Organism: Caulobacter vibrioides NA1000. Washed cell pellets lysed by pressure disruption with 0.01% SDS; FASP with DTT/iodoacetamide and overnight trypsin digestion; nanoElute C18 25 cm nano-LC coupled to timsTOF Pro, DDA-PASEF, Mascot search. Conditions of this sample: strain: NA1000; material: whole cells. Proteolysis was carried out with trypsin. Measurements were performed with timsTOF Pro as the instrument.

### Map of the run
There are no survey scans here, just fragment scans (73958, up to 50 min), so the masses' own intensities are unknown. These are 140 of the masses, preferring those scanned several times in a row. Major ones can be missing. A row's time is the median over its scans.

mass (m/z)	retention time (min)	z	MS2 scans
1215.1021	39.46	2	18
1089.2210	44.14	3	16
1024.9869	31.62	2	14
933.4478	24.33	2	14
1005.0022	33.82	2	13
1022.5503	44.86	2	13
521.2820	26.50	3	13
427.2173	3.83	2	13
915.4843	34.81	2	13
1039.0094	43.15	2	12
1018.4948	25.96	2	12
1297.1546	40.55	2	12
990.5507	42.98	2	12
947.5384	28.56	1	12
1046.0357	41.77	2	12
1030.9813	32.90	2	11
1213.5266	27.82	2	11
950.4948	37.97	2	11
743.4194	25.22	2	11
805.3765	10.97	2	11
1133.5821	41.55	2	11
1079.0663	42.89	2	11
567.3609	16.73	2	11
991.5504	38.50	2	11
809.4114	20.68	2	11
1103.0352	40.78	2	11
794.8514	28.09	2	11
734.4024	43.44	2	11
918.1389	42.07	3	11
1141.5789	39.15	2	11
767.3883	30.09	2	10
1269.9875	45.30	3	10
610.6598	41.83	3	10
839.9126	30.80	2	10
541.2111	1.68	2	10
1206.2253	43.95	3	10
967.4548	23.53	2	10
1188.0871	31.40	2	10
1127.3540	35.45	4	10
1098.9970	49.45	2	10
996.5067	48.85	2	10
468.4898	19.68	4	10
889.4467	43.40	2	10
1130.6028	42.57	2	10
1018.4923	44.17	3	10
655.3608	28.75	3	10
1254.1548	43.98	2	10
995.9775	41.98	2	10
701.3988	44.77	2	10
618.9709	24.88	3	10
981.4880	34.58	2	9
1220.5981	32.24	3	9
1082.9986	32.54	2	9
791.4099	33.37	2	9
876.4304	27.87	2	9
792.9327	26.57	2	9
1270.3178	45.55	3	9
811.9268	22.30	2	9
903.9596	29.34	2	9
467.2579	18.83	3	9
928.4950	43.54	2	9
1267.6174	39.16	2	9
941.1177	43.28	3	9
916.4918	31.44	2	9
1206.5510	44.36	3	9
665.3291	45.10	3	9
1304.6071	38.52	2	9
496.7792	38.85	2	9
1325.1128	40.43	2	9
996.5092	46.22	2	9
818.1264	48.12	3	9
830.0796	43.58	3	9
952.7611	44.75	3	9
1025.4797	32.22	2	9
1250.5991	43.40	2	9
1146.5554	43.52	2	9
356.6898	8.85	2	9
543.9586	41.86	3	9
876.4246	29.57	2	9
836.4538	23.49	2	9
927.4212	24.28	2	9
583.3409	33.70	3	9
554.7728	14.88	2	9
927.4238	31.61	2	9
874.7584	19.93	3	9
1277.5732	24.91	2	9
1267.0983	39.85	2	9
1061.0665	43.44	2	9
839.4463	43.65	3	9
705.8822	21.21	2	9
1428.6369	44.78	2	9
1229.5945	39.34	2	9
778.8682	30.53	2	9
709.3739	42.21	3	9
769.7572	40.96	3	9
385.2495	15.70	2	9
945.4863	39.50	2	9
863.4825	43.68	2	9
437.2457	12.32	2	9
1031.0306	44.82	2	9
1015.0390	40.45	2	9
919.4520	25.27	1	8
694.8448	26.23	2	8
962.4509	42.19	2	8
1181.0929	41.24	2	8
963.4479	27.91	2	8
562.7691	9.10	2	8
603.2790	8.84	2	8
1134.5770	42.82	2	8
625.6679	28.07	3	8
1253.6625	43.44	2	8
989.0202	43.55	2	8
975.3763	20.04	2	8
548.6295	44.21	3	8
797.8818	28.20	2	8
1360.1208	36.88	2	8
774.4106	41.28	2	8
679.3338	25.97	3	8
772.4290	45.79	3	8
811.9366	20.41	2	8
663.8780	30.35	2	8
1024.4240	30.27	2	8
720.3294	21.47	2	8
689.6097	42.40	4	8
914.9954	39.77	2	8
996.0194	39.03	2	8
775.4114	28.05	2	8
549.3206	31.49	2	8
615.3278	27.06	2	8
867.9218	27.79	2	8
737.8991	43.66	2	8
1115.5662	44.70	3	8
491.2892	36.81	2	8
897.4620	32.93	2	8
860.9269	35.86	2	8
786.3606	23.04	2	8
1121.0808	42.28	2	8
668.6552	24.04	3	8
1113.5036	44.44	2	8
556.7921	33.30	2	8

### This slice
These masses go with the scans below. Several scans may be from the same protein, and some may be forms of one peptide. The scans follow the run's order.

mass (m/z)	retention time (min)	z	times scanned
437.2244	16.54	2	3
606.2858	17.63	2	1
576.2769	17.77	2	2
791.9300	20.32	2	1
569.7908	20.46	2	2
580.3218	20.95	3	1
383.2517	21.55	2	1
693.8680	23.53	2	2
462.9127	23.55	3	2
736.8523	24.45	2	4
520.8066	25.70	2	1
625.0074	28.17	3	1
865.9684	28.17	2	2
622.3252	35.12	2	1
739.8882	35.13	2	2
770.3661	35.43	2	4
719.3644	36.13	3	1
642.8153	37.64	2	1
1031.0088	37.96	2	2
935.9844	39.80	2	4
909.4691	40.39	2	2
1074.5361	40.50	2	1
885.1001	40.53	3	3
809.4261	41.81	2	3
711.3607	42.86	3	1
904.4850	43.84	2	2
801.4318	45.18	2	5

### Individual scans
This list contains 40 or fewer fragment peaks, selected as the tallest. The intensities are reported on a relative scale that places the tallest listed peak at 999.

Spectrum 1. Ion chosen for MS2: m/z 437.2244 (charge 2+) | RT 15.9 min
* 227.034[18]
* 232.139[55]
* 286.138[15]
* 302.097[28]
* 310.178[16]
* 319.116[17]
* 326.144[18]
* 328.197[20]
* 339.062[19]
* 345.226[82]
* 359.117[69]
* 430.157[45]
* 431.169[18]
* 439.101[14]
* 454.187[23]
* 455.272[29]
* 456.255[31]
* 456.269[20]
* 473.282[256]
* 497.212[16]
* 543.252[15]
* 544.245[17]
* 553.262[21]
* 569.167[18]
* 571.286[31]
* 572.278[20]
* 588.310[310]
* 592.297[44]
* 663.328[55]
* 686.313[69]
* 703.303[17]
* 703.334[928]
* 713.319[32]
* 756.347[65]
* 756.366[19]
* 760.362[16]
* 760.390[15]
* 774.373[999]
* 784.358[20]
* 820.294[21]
Peak assignments:
mz,ion
232.139,y2
286.138,b3
302.097,int(ADD)
328.197,y3-NH3
345.226,y3
359.117,int(DDQ)
430.157,int(ADDQ)
455.272,y4-H2O
456.255,y4-NH3
473.282,y4
571.286,y5-NH3
588.310,y5
686.313,y6-NH3
703.334,y6
756.366,y7-H2O
774.373,y7
Possible sequences: {"VADDQLGR": "99%"}
From: Fructokinase (CCNA_03849, A0A0H3CE85)

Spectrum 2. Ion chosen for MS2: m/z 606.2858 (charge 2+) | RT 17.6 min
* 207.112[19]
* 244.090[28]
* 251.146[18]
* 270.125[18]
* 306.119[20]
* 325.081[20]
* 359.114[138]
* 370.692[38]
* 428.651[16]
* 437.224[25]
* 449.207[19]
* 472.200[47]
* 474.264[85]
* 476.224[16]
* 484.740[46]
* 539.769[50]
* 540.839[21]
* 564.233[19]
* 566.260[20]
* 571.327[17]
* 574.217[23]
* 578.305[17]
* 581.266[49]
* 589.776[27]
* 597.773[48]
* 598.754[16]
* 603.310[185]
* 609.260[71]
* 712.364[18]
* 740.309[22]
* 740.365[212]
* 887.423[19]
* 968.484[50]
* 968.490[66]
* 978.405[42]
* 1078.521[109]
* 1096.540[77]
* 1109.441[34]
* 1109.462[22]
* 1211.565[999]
Peak assignments:
mz,ion
244.090,b2
359.114,b3
370.692,y6²⁺
472.200,b4
474.264,y4
476.224,y8-NH3²⁺
484.740,y8²⁺
539.769,y9-H2O²⁺
581.266,a5
597.773,parent-NH3²⁺
603.310,y5
609.260,b5
740.365,y6
968.484,y8
1078.521,y9-H2O
1096.540,y9
1211.565,parent
Possible sequences: {"DQDIHEGIER": "99%"}
From: Antitoxin SocA (socA, A0A0H3CCP8)

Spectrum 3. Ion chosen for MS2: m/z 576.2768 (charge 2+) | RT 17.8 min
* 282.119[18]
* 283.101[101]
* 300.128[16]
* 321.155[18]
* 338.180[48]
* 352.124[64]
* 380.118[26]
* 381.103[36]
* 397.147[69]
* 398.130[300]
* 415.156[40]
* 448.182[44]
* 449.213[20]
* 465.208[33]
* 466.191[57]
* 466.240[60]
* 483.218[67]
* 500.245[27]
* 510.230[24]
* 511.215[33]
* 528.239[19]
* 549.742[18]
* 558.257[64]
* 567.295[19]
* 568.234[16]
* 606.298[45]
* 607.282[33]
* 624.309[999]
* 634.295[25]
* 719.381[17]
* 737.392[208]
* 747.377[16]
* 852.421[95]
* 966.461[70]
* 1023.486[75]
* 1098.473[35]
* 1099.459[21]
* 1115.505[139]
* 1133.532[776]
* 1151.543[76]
Peak assignments:
mz,ion
282.119,b3-H2O
283.101,b3-NH3
300.128,b3
321.155,y2-NH3
338.180,y2
397.147,b4-H2O
398.130,b4-NH3
415.156,b4
449.213,y3-NH3
466.240,y3
500.245,a5
510.230,b5-H2O
511.215,b5-NH3
528.239,b5
567.295,y4
568.234,b6-NH3
606.298,y5-H2O
607.282,y5-NH3
624.309,y5
719.381,y6-H2O
737.392,y6
852.421,y7
966.461,y8
1023.486,y9
1151.543,parent
Possible sequences: {"QGNDIGTQYR": "99%"}
From: Peptide methionine sulfoxide reductase MsrA 1 (msrA1, Q9A9I6)

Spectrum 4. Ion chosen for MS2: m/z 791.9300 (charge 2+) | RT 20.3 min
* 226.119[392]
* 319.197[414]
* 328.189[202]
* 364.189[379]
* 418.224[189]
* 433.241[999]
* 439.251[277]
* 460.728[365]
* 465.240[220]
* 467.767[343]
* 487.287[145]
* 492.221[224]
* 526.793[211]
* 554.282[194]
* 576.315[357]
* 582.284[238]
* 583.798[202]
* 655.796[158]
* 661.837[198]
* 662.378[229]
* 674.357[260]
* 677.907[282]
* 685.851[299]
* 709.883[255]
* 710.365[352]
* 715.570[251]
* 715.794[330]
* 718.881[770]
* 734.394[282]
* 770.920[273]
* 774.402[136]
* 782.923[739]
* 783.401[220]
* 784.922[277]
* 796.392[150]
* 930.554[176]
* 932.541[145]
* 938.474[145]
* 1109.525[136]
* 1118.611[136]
Peak assignments:
mz,ion
319.197,y3
328.189,b3
433.241,y4
460.728,b8-H2O²⁺
465.240,b4
674.357,b12-H2O²⁺
685.851,y12²⁺
709.883,b13-H2O²⁺
710.365,b13-NH3²⁺
718.881,b13²⁺
782.923,parent-H2O²⁺
930.554,y8
938.474,b8
1118.611,y10
Possible sequences: {"VLDHSTREIVNTAK": "99%"}
From: Small ribosomal subunit protein uS10 (rpsJ, B8H4D3)

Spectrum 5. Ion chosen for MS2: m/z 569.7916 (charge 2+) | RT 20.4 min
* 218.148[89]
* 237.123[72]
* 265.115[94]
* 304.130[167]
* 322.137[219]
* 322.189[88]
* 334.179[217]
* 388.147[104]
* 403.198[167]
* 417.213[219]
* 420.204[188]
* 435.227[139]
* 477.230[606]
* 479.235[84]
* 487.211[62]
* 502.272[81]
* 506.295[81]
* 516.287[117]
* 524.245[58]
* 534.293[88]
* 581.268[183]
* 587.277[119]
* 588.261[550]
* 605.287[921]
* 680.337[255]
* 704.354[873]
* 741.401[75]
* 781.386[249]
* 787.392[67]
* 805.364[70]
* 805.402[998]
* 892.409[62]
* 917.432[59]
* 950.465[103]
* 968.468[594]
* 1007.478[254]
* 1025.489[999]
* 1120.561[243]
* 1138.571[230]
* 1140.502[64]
Peak assignments:
mz,ion
218.148,y2
304.130,int(GYT-H2O)
322.137,int(GYT)
334.179,b3
388.147,int(QGSD)
417.213,b4-H2O
420.204,y4
435.227,b4
477.230,y5
506.295,a5
516.287,b5-H2O
534.293,b5
587.277,y6-H2O
588.261,y6-NH3
605.287,y6
704.354,y7
787.392,y8-H2O
805.402,y8
950.465,y9-H2O
968.468,y9
1007.478,y10-H2O
1025.489,y10
1138.571,parent
Possible sequences: {"IGYTVQGSDAK": "99%"}
From: UDP-N-acetylmuramate--L-alanine ligase (murC, B8H086)
Probably mixed in: NDQTVGSDFR/2 at m/z 569.76, with y2 322.189, y4 524.245, y5 581.268, y6 680.337, y7 781.386

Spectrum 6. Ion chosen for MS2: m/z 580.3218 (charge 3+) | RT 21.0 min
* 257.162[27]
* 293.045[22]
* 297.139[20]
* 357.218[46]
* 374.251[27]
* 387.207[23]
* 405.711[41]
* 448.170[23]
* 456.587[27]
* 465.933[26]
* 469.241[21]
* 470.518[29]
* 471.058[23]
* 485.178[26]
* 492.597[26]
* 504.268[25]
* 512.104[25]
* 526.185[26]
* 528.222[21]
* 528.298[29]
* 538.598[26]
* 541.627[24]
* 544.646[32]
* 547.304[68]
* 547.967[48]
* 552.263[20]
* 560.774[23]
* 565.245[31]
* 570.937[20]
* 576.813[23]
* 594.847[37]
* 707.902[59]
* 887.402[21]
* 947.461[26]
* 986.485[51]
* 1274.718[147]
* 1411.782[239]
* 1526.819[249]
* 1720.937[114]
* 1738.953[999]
Peak assignments:
mz,ion
357.218,y3-NH3
374.251,y3
547.304,y14³⁺
1274.718,y11
1411.782,y12
1526.819,y13
1738.953,parent
Possible sequences: {"VLDHSTREIVNTAKR": "90%"}
From: Small ribosomal subunit protein uS10 (rpsJ, B8H4D3)

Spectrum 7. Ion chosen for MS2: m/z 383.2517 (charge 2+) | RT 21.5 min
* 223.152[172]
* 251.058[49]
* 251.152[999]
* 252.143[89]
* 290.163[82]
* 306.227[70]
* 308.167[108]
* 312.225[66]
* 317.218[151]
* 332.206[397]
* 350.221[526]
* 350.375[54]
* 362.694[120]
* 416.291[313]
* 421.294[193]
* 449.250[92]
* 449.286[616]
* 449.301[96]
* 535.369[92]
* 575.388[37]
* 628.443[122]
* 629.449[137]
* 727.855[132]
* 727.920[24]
Peak assignments:
mz,ion
223.152,a2
251.152,b2
317.218,y3
332.206,b3-H2O
350.221,b3
416.291,y4
421.294,a4
449.286,b4
628.443,y6
Possible sequences: {"HLVVIGK": "98%"}
From: Phosphoglucosamine mutase (glmM, B8GXK7)

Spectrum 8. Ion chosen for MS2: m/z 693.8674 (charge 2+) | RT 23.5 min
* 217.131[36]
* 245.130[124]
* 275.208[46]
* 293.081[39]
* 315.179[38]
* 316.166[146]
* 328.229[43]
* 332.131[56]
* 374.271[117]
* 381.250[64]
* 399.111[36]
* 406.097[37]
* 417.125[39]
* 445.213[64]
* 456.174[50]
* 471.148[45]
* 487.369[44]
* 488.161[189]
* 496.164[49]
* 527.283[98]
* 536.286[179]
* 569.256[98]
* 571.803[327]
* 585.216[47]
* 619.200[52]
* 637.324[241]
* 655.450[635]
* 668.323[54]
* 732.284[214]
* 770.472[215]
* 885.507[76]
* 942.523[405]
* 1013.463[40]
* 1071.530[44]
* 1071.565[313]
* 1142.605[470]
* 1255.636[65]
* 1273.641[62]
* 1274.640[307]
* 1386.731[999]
Peak assignments:
mz,ion
245.130,b2
275.208,y2
316.166,b3
328.229,y6²⁺
374.271,y3
381.250,int(PALV)
417.125,int(EGDD)
445.213,b4
527.283,y10-H2O²⁺
536.286,y10²⁺
571.803,y11²⁺
637.324,y12²⁺
655.450,y6
732.284,b7
770.472,y7
885.507,y8
942.523,y9
1013.463,b10
1071.565,y10
1142.605,y11
1255.636,y12-H2O
1273.641,y12
1386.731,parent
Possible sequences: {"IMAEGDDPALVKK": "99%"}
From: Phosphoglucosamine mutase (glmM, B8GXK7)

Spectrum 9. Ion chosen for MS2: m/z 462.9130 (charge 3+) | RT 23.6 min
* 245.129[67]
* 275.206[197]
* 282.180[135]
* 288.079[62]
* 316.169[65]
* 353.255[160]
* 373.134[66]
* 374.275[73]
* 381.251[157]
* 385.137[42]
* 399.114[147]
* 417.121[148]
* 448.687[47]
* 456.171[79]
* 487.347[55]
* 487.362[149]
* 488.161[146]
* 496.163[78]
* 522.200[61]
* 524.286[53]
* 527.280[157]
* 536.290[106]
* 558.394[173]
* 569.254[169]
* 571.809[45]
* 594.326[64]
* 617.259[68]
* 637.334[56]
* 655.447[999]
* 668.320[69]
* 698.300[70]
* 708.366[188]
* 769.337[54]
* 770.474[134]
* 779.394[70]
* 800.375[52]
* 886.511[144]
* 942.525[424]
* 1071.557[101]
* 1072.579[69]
The same neutral mass as scan 8, in a different charge state and at about the same time. Shared peaks include that scan's y3, y6, y7, y9, y10, y10²⁺, y11²⁺ and y12²⁺.
Peak assignments:
mz,ion
245.129,b2
275.206,y2
282.180,int(PAL)
316.169,b3
373.134,int(AEGD)
374.275,y3
381.251,int(PALV)
385.137,int(GDDP)
417.121,int(EGDD)
487.362,y4
527.280,y10-H2O²⁺
536.290,y10²⁺
558.394,y5
571.809,y11²⁺
617.259,b6
637.334,y12²⁺
655.447,y6
770.474,y7
942.525,y9
1071.557,y10
Possible sequences: {"IMAEGDDPALVKK": "99%"}
From: Phosphoglucosamine mutase (glmM, B8GXK7)

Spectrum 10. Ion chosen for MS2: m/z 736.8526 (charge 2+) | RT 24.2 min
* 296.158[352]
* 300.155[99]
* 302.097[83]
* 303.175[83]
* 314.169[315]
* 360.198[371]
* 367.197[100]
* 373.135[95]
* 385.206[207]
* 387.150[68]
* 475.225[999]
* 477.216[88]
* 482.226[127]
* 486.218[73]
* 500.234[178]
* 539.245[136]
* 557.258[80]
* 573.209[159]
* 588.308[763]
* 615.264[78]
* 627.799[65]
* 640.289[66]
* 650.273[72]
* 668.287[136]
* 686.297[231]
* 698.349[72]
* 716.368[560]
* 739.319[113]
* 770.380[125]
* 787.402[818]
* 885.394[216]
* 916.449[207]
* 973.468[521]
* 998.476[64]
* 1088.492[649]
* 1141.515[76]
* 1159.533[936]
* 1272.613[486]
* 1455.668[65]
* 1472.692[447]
Peak assignments:
mz,ion
296.158,b3-H2O
300.155,int(IAD)
302.097,int(DGE)
303.175,y3
314.169,b3
360.198,y4
367.197,b4-H2O
373.135,int(ADGE)
385.206,b4
475.225,y5
482.226,b5-H2O
500.234,b5
539.245,b6-H2O
557.258,b6
588.308,y6
627.799,y13-H2O²⁺
668.287,b7-H2O
686.297,b7
716.368,y7
739.319,b8-H2O
770.380,y8-NH3
787.402,y8
885.394,b9
916.449,y9
973.468,y10
998.476,b10
1088.492,y11
1141.515,y12-H2O
1159.533,y12
1272.613,y13
1472.692,parent
Possible sequences: {"EAIADGEAQLN(+0.98)GAGR": "99%"}
From: Phosphoglucosamine mutase (glmM, B8GXK7)

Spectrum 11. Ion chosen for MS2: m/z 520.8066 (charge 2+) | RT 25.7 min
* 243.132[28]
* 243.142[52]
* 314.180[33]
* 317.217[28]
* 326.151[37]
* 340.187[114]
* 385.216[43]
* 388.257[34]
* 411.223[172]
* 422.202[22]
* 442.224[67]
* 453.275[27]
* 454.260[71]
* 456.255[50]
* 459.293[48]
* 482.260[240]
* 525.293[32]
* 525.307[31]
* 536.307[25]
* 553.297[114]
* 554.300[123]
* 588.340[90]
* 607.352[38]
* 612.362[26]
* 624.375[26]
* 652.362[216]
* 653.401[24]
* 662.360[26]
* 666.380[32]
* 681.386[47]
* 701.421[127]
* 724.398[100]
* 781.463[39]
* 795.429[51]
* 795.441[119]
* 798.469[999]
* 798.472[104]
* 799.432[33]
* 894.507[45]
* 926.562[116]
Peak assignments:
mz,ion
243.142,b3
317.217,y3
340.187,int(PLE)
388.257,y4
411.223,int(PLEA)
453.275,b5
459.293,y5
482.260,int(PLEAA)
553.297,int(PLEAAA)
588.340,y6
701.421,y7
724.398,b8
795.441,b9
798.472,y8
894.507,b10
926.562,y9
Possible sequences: {"GGKPLEAAAVK": "99%"}
From: Phosphoglucosamine mutase (glmM, B8GXK7)

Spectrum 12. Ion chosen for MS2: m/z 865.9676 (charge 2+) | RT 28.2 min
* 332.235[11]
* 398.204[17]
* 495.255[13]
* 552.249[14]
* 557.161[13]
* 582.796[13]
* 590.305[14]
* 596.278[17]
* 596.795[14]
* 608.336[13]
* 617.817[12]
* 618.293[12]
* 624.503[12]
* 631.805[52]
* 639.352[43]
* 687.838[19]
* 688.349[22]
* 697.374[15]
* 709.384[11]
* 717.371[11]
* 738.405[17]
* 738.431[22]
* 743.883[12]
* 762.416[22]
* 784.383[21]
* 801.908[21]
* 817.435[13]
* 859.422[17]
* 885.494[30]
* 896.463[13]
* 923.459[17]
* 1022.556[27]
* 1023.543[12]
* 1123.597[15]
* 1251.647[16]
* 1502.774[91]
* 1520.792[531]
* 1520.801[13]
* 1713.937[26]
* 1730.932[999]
Peak assignments:
mz,ion
608.336,b6
617.817,y11-NH3²⁺
639.352,y6
709.384,b7
738.431,y7
817.435,y15²⁺
885.494,y8
1022.556,y9
1123.597,y10
1251.647,y11
1502.774,y14-H2O
1520.801,y14
1730.932,parent
Possible sequences: {"PIPTAQTHFVNGHALK": "90%"}
From: Peptide methionine sulfoxide reductase MsrA 1 (msrA1, Q9A9I6)

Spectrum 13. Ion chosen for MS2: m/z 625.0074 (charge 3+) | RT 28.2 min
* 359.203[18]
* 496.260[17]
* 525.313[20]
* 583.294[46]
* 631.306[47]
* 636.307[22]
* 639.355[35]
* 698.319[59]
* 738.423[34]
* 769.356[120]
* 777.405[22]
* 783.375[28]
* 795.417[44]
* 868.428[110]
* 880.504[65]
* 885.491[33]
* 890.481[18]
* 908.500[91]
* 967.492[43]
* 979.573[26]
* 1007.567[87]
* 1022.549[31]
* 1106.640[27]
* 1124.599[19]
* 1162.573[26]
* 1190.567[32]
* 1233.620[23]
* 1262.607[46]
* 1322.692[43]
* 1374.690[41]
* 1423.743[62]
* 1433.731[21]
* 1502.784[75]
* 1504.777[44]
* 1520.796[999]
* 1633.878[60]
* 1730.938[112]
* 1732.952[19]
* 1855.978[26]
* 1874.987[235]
Relative to scan 12, this peptide measures about 142.08 Da heavier. The peaks in common include that scan's y6, y7, y8, y9 and y14.
Peak assignments:
mz,ion
525.313,y5
636.307,int(PTAQTH)
639.355,y6
738.423,y7
885.491,y8
1022.549,y9
1322.692,y12
1423.743,y13
1502.784,y14-H2O
1520.796,y14
1633.878,y15
1730.938,y16
Possible sequences: {"AAPIPTAQTHFVNGHALK": "99%"}
From: Peptide methionine sulfoxide reductase MsrA 1 (msrA1, Q9A9I6)
Probably mixed in: KRPYYSIVVADSHSPR/3 at m/z 625.66, with y3 359.203, y4 496.260, y5 583.294, y6 698.319, y7 769.356, b6 795.417, y8 868.428, b7 908.500, y9 967.492, b8 1007.567

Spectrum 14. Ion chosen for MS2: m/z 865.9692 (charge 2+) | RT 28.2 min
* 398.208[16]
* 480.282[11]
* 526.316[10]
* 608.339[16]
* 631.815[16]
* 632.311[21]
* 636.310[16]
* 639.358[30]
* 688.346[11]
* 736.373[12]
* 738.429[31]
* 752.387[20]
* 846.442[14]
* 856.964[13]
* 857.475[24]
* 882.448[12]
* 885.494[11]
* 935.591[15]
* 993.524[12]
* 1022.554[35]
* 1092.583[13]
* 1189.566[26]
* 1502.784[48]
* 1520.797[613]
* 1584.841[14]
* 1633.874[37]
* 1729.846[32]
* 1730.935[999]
Same precursor as scan 12 and at about the same time. Shared peaks include scan 12's b6, y6, y7, y8, y9 and y14.
Peak assignments:
mz,ion
480.282,b5
608.339,b6
636.310,int(PTAQTH)
639.358,y6
736.373,b14²⁺
738.429,y7
752.387,y14-NH3²⁺
846.442,b8
856.964,parent-H2O²⁺
885.494,y8
993.524,b9
1022.554,y9
1092.583,b10
1502.784,y14-H2O
1520.797,y14
1584.841,b15
1633.874,y15
1730.935,parent
Possible sequences: {"PIPTAQTHFVNGHALK": "99%"}
From: Peptide methionine sulfoxide reductase MsrA 1 (msrA1, Q9A9I6)

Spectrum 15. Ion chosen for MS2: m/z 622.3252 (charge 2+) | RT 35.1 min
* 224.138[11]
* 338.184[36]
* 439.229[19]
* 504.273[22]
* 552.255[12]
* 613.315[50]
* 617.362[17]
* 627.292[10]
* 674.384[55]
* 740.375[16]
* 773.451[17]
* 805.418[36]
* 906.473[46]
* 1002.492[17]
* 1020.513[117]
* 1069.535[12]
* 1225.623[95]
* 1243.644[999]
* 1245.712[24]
Peak assignments: -
Possible sequences: unidentified

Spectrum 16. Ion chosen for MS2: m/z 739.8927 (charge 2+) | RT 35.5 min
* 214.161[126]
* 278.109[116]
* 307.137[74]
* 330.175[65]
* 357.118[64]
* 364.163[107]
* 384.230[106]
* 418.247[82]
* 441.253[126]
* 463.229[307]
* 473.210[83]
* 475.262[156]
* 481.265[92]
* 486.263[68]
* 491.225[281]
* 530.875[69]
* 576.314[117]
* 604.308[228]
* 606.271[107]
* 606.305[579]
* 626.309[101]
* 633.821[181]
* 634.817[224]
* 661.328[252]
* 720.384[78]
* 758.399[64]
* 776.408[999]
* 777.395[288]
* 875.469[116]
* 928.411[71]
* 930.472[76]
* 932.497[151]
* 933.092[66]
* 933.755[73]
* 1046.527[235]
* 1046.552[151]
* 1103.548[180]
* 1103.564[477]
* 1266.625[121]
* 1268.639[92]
Peak assignments:
mz,ion
330.175,y3-NH3
418.247,y4
475.262,y5
486.263,y11-H2O²⁺
576.314,a7
604.308,b7
606.305,y6
633.821,y14²⁺
758.399,y8-H2O
776.408,y8
875.469,y9
932.497,y10
1046.552,y12
1103.564,y13
1266.625,y14
Possible sequences: {"LVYGGGGVGLMGATAR": "99%"}
From: Cytokinin riboside 5'-monophosphate phosphoribohydrolase (CCNA_01372, A0A0H3C6D2)

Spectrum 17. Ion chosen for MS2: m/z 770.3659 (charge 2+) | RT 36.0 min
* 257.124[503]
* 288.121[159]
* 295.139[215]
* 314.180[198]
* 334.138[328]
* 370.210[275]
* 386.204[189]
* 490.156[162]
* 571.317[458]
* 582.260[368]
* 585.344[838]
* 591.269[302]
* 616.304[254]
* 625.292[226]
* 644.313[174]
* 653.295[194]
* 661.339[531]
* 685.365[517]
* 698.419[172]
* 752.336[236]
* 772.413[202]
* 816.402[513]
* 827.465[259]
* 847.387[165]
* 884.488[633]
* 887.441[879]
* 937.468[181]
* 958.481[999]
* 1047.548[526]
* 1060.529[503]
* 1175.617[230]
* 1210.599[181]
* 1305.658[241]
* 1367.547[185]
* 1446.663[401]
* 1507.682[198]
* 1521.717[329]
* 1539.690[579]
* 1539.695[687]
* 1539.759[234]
Peak assignments:
mz,ion
257.124,int(QAG)
334.138,b3
386.204,y4-NH3
571.317,y6
582.260,b5
653.295,b6
685.365,y7
816.402,y8
887.441,y9
958.481,y10
Possible sequences: {"GEFFTAAMNPAQAGK": "90%"}
From: M28-family zinc peptidase (CCNA_02662, A0A0H3CB63)

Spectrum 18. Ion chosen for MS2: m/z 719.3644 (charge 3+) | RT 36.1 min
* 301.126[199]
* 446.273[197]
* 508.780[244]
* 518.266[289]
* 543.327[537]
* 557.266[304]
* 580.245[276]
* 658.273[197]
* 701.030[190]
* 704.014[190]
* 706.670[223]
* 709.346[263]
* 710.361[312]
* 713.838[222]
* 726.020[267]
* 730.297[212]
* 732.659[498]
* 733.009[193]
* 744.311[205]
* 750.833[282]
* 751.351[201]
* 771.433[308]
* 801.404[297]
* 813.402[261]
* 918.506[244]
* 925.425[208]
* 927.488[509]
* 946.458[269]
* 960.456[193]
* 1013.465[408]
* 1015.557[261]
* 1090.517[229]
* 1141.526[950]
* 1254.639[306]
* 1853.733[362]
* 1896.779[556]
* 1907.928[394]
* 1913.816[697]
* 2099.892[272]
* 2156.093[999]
Peak assignments:
mz,ion
301.126,b2
446.273,y4
543.327,y5
750.833,b13²⁺
771.433,y7
918.506,y8
1013.465,b9
1015.557,y9
1141.526,b10
Possible sequences: {"YHGPKDDLSQPFDLPTAVR": "90%"}
From: M28-family zinc peptidase (CCNA_02662, A0A0H3CB63)

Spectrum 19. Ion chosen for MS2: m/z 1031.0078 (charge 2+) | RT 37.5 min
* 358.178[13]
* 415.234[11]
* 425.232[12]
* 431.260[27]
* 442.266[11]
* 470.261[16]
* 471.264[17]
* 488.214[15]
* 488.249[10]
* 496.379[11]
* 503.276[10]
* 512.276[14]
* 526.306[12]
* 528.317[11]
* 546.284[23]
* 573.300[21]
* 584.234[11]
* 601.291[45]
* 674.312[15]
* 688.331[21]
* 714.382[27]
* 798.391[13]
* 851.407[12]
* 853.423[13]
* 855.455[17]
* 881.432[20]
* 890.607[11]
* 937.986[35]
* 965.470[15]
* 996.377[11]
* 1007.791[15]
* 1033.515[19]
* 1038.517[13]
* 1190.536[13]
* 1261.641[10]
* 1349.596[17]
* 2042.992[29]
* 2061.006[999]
Peak assignments:
mz,ion
431.260,y4
442.266,a5
470.261,b5
546.284,y5
573.300,a6
601.291,b6
674.312,y13²⁺
714.382,b7
881.432,y17²⁺
937.986,y18²⁺
965.470,y9
2061.006,parent
Possible sequences: {"ADLGIMISASHNSFADNGIK": "90%"}
From: Phosphoglucosamine mutase (glmM, B8GXK7)

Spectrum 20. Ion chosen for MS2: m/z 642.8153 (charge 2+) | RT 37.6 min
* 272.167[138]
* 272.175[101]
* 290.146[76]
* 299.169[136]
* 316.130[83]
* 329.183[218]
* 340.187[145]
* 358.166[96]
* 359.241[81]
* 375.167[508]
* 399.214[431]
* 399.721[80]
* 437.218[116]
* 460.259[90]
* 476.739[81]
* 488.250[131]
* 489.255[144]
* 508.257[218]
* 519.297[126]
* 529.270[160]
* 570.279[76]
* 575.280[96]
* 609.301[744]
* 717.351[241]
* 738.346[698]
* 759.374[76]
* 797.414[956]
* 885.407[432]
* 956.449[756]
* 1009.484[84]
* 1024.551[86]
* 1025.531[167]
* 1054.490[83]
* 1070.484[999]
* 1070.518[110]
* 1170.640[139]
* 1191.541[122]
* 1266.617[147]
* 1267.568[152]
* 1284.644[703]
Peak assignments:
mz,ion
290.146,y2
329.183,b3
437.218,y3
508.257,y4
529.270,b5-H2O
609.301,y5
738.346,y6
759.374,b7-H2O
885.407,y7
956.449,y8
1070.484,y9
Possible sequences: {"TLNAFETAFDR": "99%"}
From: Uncharacterized protein (CCNA_02286, A0A0H3C9F9)

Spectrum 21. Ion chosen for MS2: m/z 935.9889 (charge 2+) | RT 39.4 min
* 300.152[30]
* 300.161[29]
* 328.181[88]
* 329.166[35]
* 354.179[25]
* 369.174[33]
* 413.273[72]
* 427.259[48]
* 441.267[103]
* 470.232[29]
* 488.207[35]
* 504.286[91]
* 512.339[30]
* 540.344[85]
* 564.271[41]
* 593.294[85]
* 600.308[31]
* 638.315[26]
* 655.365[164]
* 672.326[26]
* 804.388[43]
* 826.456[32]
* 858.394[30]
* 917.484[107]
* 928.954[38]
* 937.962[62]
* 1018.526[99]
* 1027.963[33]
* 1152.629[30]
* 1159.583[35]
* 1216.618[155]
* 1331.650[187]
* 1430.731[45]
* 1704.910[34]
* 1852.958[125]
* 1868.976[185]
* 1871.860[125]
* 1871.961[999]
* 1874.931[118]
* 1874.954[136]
Peak assignments:
mz,ion
300.152,int(DAL)
328.181,b3
413.273,a4
441.267,b4
540.344,b5
593.294,y5
600.308,y11-NH3²⁺
655.365,b6
1018.526,y9
1152.629,y11-CH4SO
1216.618,y11
1331.650,y12
1430.731,y13
Possible sequences: {"VLDIVDPTPQTVDALM(+15.99)K": "90%"}
From: Small ribosomal subunit protein uS10 (rpsJ, B8H4D3)

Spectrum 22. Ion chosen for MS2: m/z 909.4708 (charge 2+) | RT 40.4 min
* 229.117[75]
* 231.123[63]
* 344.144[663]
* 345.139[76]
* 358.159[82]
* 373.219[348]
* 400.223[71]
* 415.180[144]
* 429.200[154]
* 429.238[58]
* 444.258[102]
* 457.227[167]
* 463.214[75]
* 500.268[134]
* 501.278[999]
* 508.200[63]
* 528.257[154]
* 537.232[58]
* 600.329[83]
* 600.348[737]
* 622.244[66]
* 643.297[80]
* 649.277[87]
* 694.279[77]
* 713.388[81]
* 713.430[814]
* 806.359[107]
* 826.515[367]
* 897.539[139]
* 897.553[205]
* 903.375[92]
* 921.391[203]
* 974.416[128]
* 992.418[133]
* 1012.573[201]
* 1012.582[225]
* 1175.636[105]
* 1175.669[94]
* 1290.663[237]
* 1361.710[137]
Peak assignments:
mz,ion
229.117,b2
344.144,b3
358.159,int(EDL)
373.219,y3
415.180,int(DLAD)
429.200,int(EDLA)
429.238,a4
444.258,y4
457.227,b4
500.268,a5
501.278,y5
528.257,b5
600.348,y6
643.297,b6
713.430,y7
806.359,b7
826.515,y8
897.553,y9
903.375,b8-H2O
921.391,b8
974.416,b9-H2O
992.418,b9
1012.582,y10
1175.636,y11
1290.663,y12
1361.710,y13
Possible sequences: {"VEDLADYDAIIVGAPTR": "99%"}
From: NAD(P)H dehydrogenase (quinone) (CCNA_00833, B8H1H5)

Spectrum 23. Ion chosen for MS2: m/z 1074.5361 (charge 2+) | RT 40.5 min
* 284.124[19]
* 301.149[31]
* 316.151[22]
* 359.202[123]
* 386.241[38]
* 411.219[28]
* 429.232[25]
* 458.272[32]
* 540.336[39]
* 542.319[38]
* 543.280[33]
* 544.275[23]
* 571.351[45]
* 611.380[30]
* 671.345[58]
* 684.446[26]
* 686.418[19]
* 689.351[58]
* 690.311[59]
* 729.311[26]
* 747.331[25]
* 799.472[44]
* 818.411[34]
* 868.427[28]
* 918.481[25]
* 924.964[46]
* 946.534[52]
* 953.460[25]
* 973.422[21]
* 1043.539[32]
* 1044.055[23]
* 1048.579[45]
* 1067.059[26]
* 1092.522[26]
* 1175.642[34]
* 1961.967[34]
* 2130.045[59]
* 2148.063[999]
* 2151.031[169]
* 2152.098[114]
Peak assignments:
mz,ion
284.124,b3-NH3
301.149,b3
359.202,y3
458.272,y4
543.280,b5
571.351,y5
684.446,y6
690.311,b6
729.311,b7-H2O
747.331,b7
799.472,y7
946.534,y8
973.422,b9
1175.642,y11
1961.967,y18
2148.063,parent
Possible sequences: {"VSNIEM(+15.99)GPEGATFDIIVSPR": "99%"}
From: UDP-N-acetylmuramate--L-alanine ligase (murC, B8H086)

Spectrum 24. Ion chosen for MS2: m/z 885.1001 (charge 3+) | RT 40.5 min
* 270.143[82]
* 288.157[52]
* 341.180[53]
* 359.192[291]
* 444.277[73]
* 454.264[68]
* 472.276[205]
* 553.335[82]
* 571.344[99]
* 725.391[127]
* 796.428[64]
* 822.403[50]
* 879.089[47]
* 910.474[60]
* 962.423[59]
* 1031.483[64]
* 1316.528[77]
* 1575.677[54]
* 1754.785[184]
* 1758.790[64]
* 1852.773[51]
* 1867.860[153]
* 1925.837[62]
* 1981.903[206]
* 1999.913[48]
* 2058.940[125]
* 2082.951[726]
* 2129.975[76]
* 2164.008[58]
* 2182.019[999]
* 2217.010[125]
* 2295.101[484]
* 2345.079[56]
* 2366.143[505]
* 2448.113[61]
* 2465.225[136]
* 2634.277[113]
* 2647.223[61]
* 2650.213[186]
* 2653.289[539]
Peak assignments:
mz,ion
270.143,b3-H2O
288.157,b3
341.180,b4-H2O
359.192,b4
454.264,b5-H2O
472.276,b5
553.335,b6-H2O
571.344,b6
822.403,y22³⁺
1754.785,y15
1867.860,y16
1981.903,y17
2082.951,y18
2164.008,y19-H2O
2182.019,y19
2295.101,y20
2366.143,y21
2465.225,y22
2653.289,parent
Possible sequences: {"STVAIVTNIDAEHLDHWGDFDAVK": "90%"}
From: UDP-N-acetylmuramate--L-alanine ligase (murC, B8H086)

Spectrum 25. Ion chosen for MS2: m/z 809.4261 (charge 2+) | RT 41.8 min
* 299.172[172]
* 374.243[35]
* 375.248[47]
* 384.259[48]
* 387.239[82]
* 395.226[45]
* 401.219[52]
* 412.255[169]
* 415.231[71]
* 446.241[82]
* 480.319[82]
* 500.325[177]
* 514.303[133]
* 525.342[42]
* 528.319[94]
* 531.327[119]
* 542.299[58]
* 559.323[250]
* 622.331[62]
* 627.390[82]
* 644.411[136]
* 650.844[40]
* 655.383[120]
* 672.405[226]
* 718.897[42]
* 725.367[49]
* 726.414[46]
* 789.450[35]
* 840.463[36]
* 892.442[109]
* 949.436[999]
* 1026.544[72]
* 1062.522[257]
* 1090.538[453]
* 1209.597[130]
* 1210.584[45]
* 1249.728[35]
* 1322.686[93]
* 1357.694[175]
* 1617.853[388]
Peak assignments:
mz,ion
387.239,a4
415.231,b4
500.325,a5
528.319,b5
650.844,y12²⁺
726.414,b7
892.442,y8
1026.544,y10-CH4SO
1090.538,y10
1357.694,y13
1617.853,parent
Possible sequences: {"LFGPLPTPAVAM(+15.99)MTR": "50%", "LFGPLPTPAVAMM(+15.99)TR": "40%"}
From: Phosphoglucosamine mutase (glmM, B8GXK7)

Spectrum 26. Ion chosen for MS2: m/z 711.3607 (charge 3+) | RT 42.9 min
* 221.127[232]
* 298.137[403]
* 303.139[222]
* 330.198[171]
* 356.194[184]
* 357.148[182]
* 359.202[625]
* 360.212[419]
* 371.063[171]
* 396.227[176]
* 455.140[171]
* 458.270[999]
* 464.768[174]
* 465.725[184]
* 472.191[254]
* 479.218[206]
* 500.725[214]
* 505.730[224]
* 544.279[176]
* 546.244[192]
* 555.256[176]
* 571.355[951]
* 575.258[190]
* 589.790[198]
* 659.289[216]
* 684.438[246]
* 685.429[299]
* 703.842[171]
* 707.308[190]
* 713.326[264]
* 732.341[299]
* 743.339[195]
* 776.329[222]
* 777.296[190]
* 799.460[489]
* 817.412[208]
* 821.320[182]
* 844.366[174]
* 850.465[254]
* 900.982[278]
Relative to scan 23, the neutral mass is about 16.00 Da lighter. Shared peaks include that scan's y3, y4, y5, y6 and y7.
Peak assignments:
mz,ion
221.127,y4-NH3²⁺
359.202,y3
396.227,b4-H2O
458.270,y4
464.768,y8-H2O²⁺
571.355,y5
684.438,y6
713.326,b7-H2O
799.460,y7
Possible sequences: {"VSNIEMGPEGATFDIIVSPR": "90%"}
From: UDP-N-acetylmuramate--L-alanine ligase (murC, B8H086)

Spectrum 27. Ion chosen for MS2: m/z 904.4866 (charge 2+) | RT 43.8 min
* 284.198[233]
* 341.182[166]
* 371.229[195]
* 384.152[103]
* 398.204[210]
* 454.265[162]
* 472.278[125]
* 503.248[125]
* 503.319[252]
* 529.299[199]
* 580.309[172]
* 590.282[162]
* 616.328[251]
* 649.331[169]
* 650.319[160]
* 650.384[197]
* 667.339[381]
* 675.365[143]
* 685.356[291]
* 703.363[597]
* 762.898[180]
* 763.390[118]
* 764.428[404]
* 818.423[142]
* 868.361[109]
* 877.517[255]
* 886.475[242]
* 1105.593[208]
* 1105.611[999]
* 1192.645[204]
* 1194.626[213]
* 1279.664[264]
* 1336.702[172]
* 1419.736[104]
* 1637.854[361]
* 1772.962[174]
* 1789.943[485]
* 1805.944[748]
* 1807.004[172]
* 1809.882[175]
Peak assignments:
mz,ion
284.198,b3
371.229,b4
454.265,b5-H2O
472.278,b5
503.319,y5
529.299,b6
616.328,b7
650.384,y6
675.365,a8
685.356,b8-H2O
703.363,b8
762.898,y15²⁺
764.428,y7
877.517,y8
1105.611,y10
1192.645,y11
1279.664,y12
1336.702,y13
1419.736,y14-H2O
1637.854,y16
Possible sequences: {"GLISTGSSPMLNFSGVIK": "99%"}
From: Thioesterase superfamily protein (CCNA_02169, A0A0H3CA05)

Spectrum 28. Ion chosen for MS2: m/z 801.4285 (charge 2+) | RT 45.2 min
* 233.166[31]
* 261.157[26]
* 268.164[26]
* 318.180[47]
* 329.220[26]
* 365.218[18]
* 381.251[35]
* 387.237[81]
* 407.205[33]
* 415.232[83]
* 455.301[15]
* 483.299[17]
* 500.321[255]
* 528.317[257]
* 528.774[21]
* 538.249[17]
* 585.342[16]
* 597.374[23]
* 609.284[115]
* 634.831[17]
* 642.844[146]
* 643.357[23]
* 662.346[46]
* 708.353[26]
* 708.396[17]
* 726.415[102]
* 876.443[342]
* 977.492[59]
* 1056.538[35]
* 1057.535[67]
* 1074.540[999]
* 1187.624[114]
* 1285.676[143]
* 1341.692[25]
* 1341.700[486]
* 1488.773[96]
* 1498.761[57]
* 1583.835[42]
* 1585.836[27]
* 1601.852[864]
Peak assignments:
mz,ion
233.166,a2
261.157,b2
268.164,int(GPL)
318.180,b3
365.218,int(GPLP)
387.237,a4
407.205,y3
415.232,b4
500.321,a5
528.317,b5
528.774,y10-H2O²⁺
538.249,y4
609.284,y5
642.844,y12²⁺
662.346,y13-H2O²⁺
708.353,y6
726.415,b7
876.443,y8
977.492,y9
1056.538,y10-H2O
1074.540,y10
1187.624,y11
1341.700,y13
1488.773,y14
1601.852,parent
Possible sequences: {"LFGPLPTPAVAMMTR": "99%"}
From: Phosphoglucosamine mutase (glmM, B8GXK7)

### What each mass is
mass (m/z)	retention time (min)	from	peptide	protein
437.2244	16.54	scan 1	VADDQLGR	Fructokinase (A0A0H3CE85)
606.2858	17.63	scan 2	DQDIHEGIER	socA
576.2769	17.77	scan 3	QGNDIGTQYR	msrA1
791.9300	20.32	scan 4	VLDHSTREIVNTAK	rpsJ
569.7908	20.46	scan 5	IGYTVQGSDAK	murC
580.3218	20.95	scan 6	VLDHSTREIVNTAKR	rpsJ
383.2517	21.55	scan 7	HLVVIGK	glmM
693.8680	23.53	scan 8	IMAEGDDPALVKK	glmM
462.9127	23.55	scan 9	IMAEGDDPALVKK	glmM
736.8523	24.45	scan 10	EAIADGEAQLN(+0.98)GAGR	glmM
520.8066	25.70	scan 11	GGKPLEAAAVK	glmM
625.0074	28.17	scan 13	AAPIPTAQTHFVNGHALK	msrA1
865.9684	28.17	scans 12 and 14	PIPTAQTHFVNGHALK	msrA1
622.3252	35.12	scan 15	unknown	-
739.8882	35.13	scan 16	LVYGGGGVGLMGATAR	Cytokinin riboside 5'-monophosphate phosphoribohydrolase (A0A0H3C6D2)
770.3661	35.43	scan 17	GEFFTAAMNPAQAGK	M28-family zinc peptidase (A0A0H3CB63)
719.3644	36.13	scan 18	YHGPKDDLSQPFDLPTAVR	M28-family zinc peptidase (A0A0H3CB63)
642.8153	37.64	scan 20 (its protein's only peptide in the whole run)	TLNAFETAFDR	Uncharacterized protein (A0A0H3C9F9) (rests on one peptide)
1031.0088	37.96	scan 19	ADLGIMISASHNSFADNGIK	glmM
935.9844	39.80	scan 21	VLDIVDPTPQTVDALM(+15.99)K	rpsJ
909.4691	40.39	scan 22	VEDLADYDAIIVGAPTR	CCNA_00833
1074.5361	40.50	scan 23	VSNIEM(+15.99)GPEGATFDIIVSPR	murC
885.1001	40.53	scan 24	STVAIVTNIDAEHLDHWGDFDAVK	murC
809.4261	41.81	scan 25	LFGPLPTPAVAM(+15.99)MTR (site uncertain)	glmM
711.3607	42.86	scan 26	VSNIEMGPEGATFDIIVSPR	murC
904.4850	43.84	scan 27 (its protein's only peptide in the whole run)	GLISTGSSPMLNFSGVIK	Thioesterase superfamily protein (A0A0H3CA05) (rests on one peptide)
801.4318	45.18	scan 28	LFGPLPTPAVAMMTR	glmM

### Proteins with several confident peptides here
- Scans 3, 12, 13 and 14: 3 peptides of Peptide methionine sulfoxide reductase MsrA 1 (msrA1, Q9A9I6). These scans cover residues 21-38 and 129-138 of its 217 residues.
- Scans 4, 6 and 21: 3 peptides of Small ribosomal subunit protein uS10 (rpsJ, B8H4D3). These scans cover residues 17-31 and 73-89 of its 102 residues.
- Scans 5, 23, 24 and 26: 3 peptides of UDP-N-acetylmuramate--L-alanine ligase (murC, B8H086). These scans cover residues 35-45, 180-203 and 253-272 of its 473 residues.
- Scans 7, 8, 9, 10, 11, 19, 25 and 28: 6 peptides of Phosphoglucosamine mutase (glmM, B8GXK7). These scans cover residues 45-51, 77-91, 95-114, 385-410 and 424-436 of its 448 residues.
- Scans 17 and 18: 2 peptides of M28-family zinc peptidase (CCNA_02662, A0A0H3CB63). These scans cover residues 231-245 and 482-500 of its 534 residues.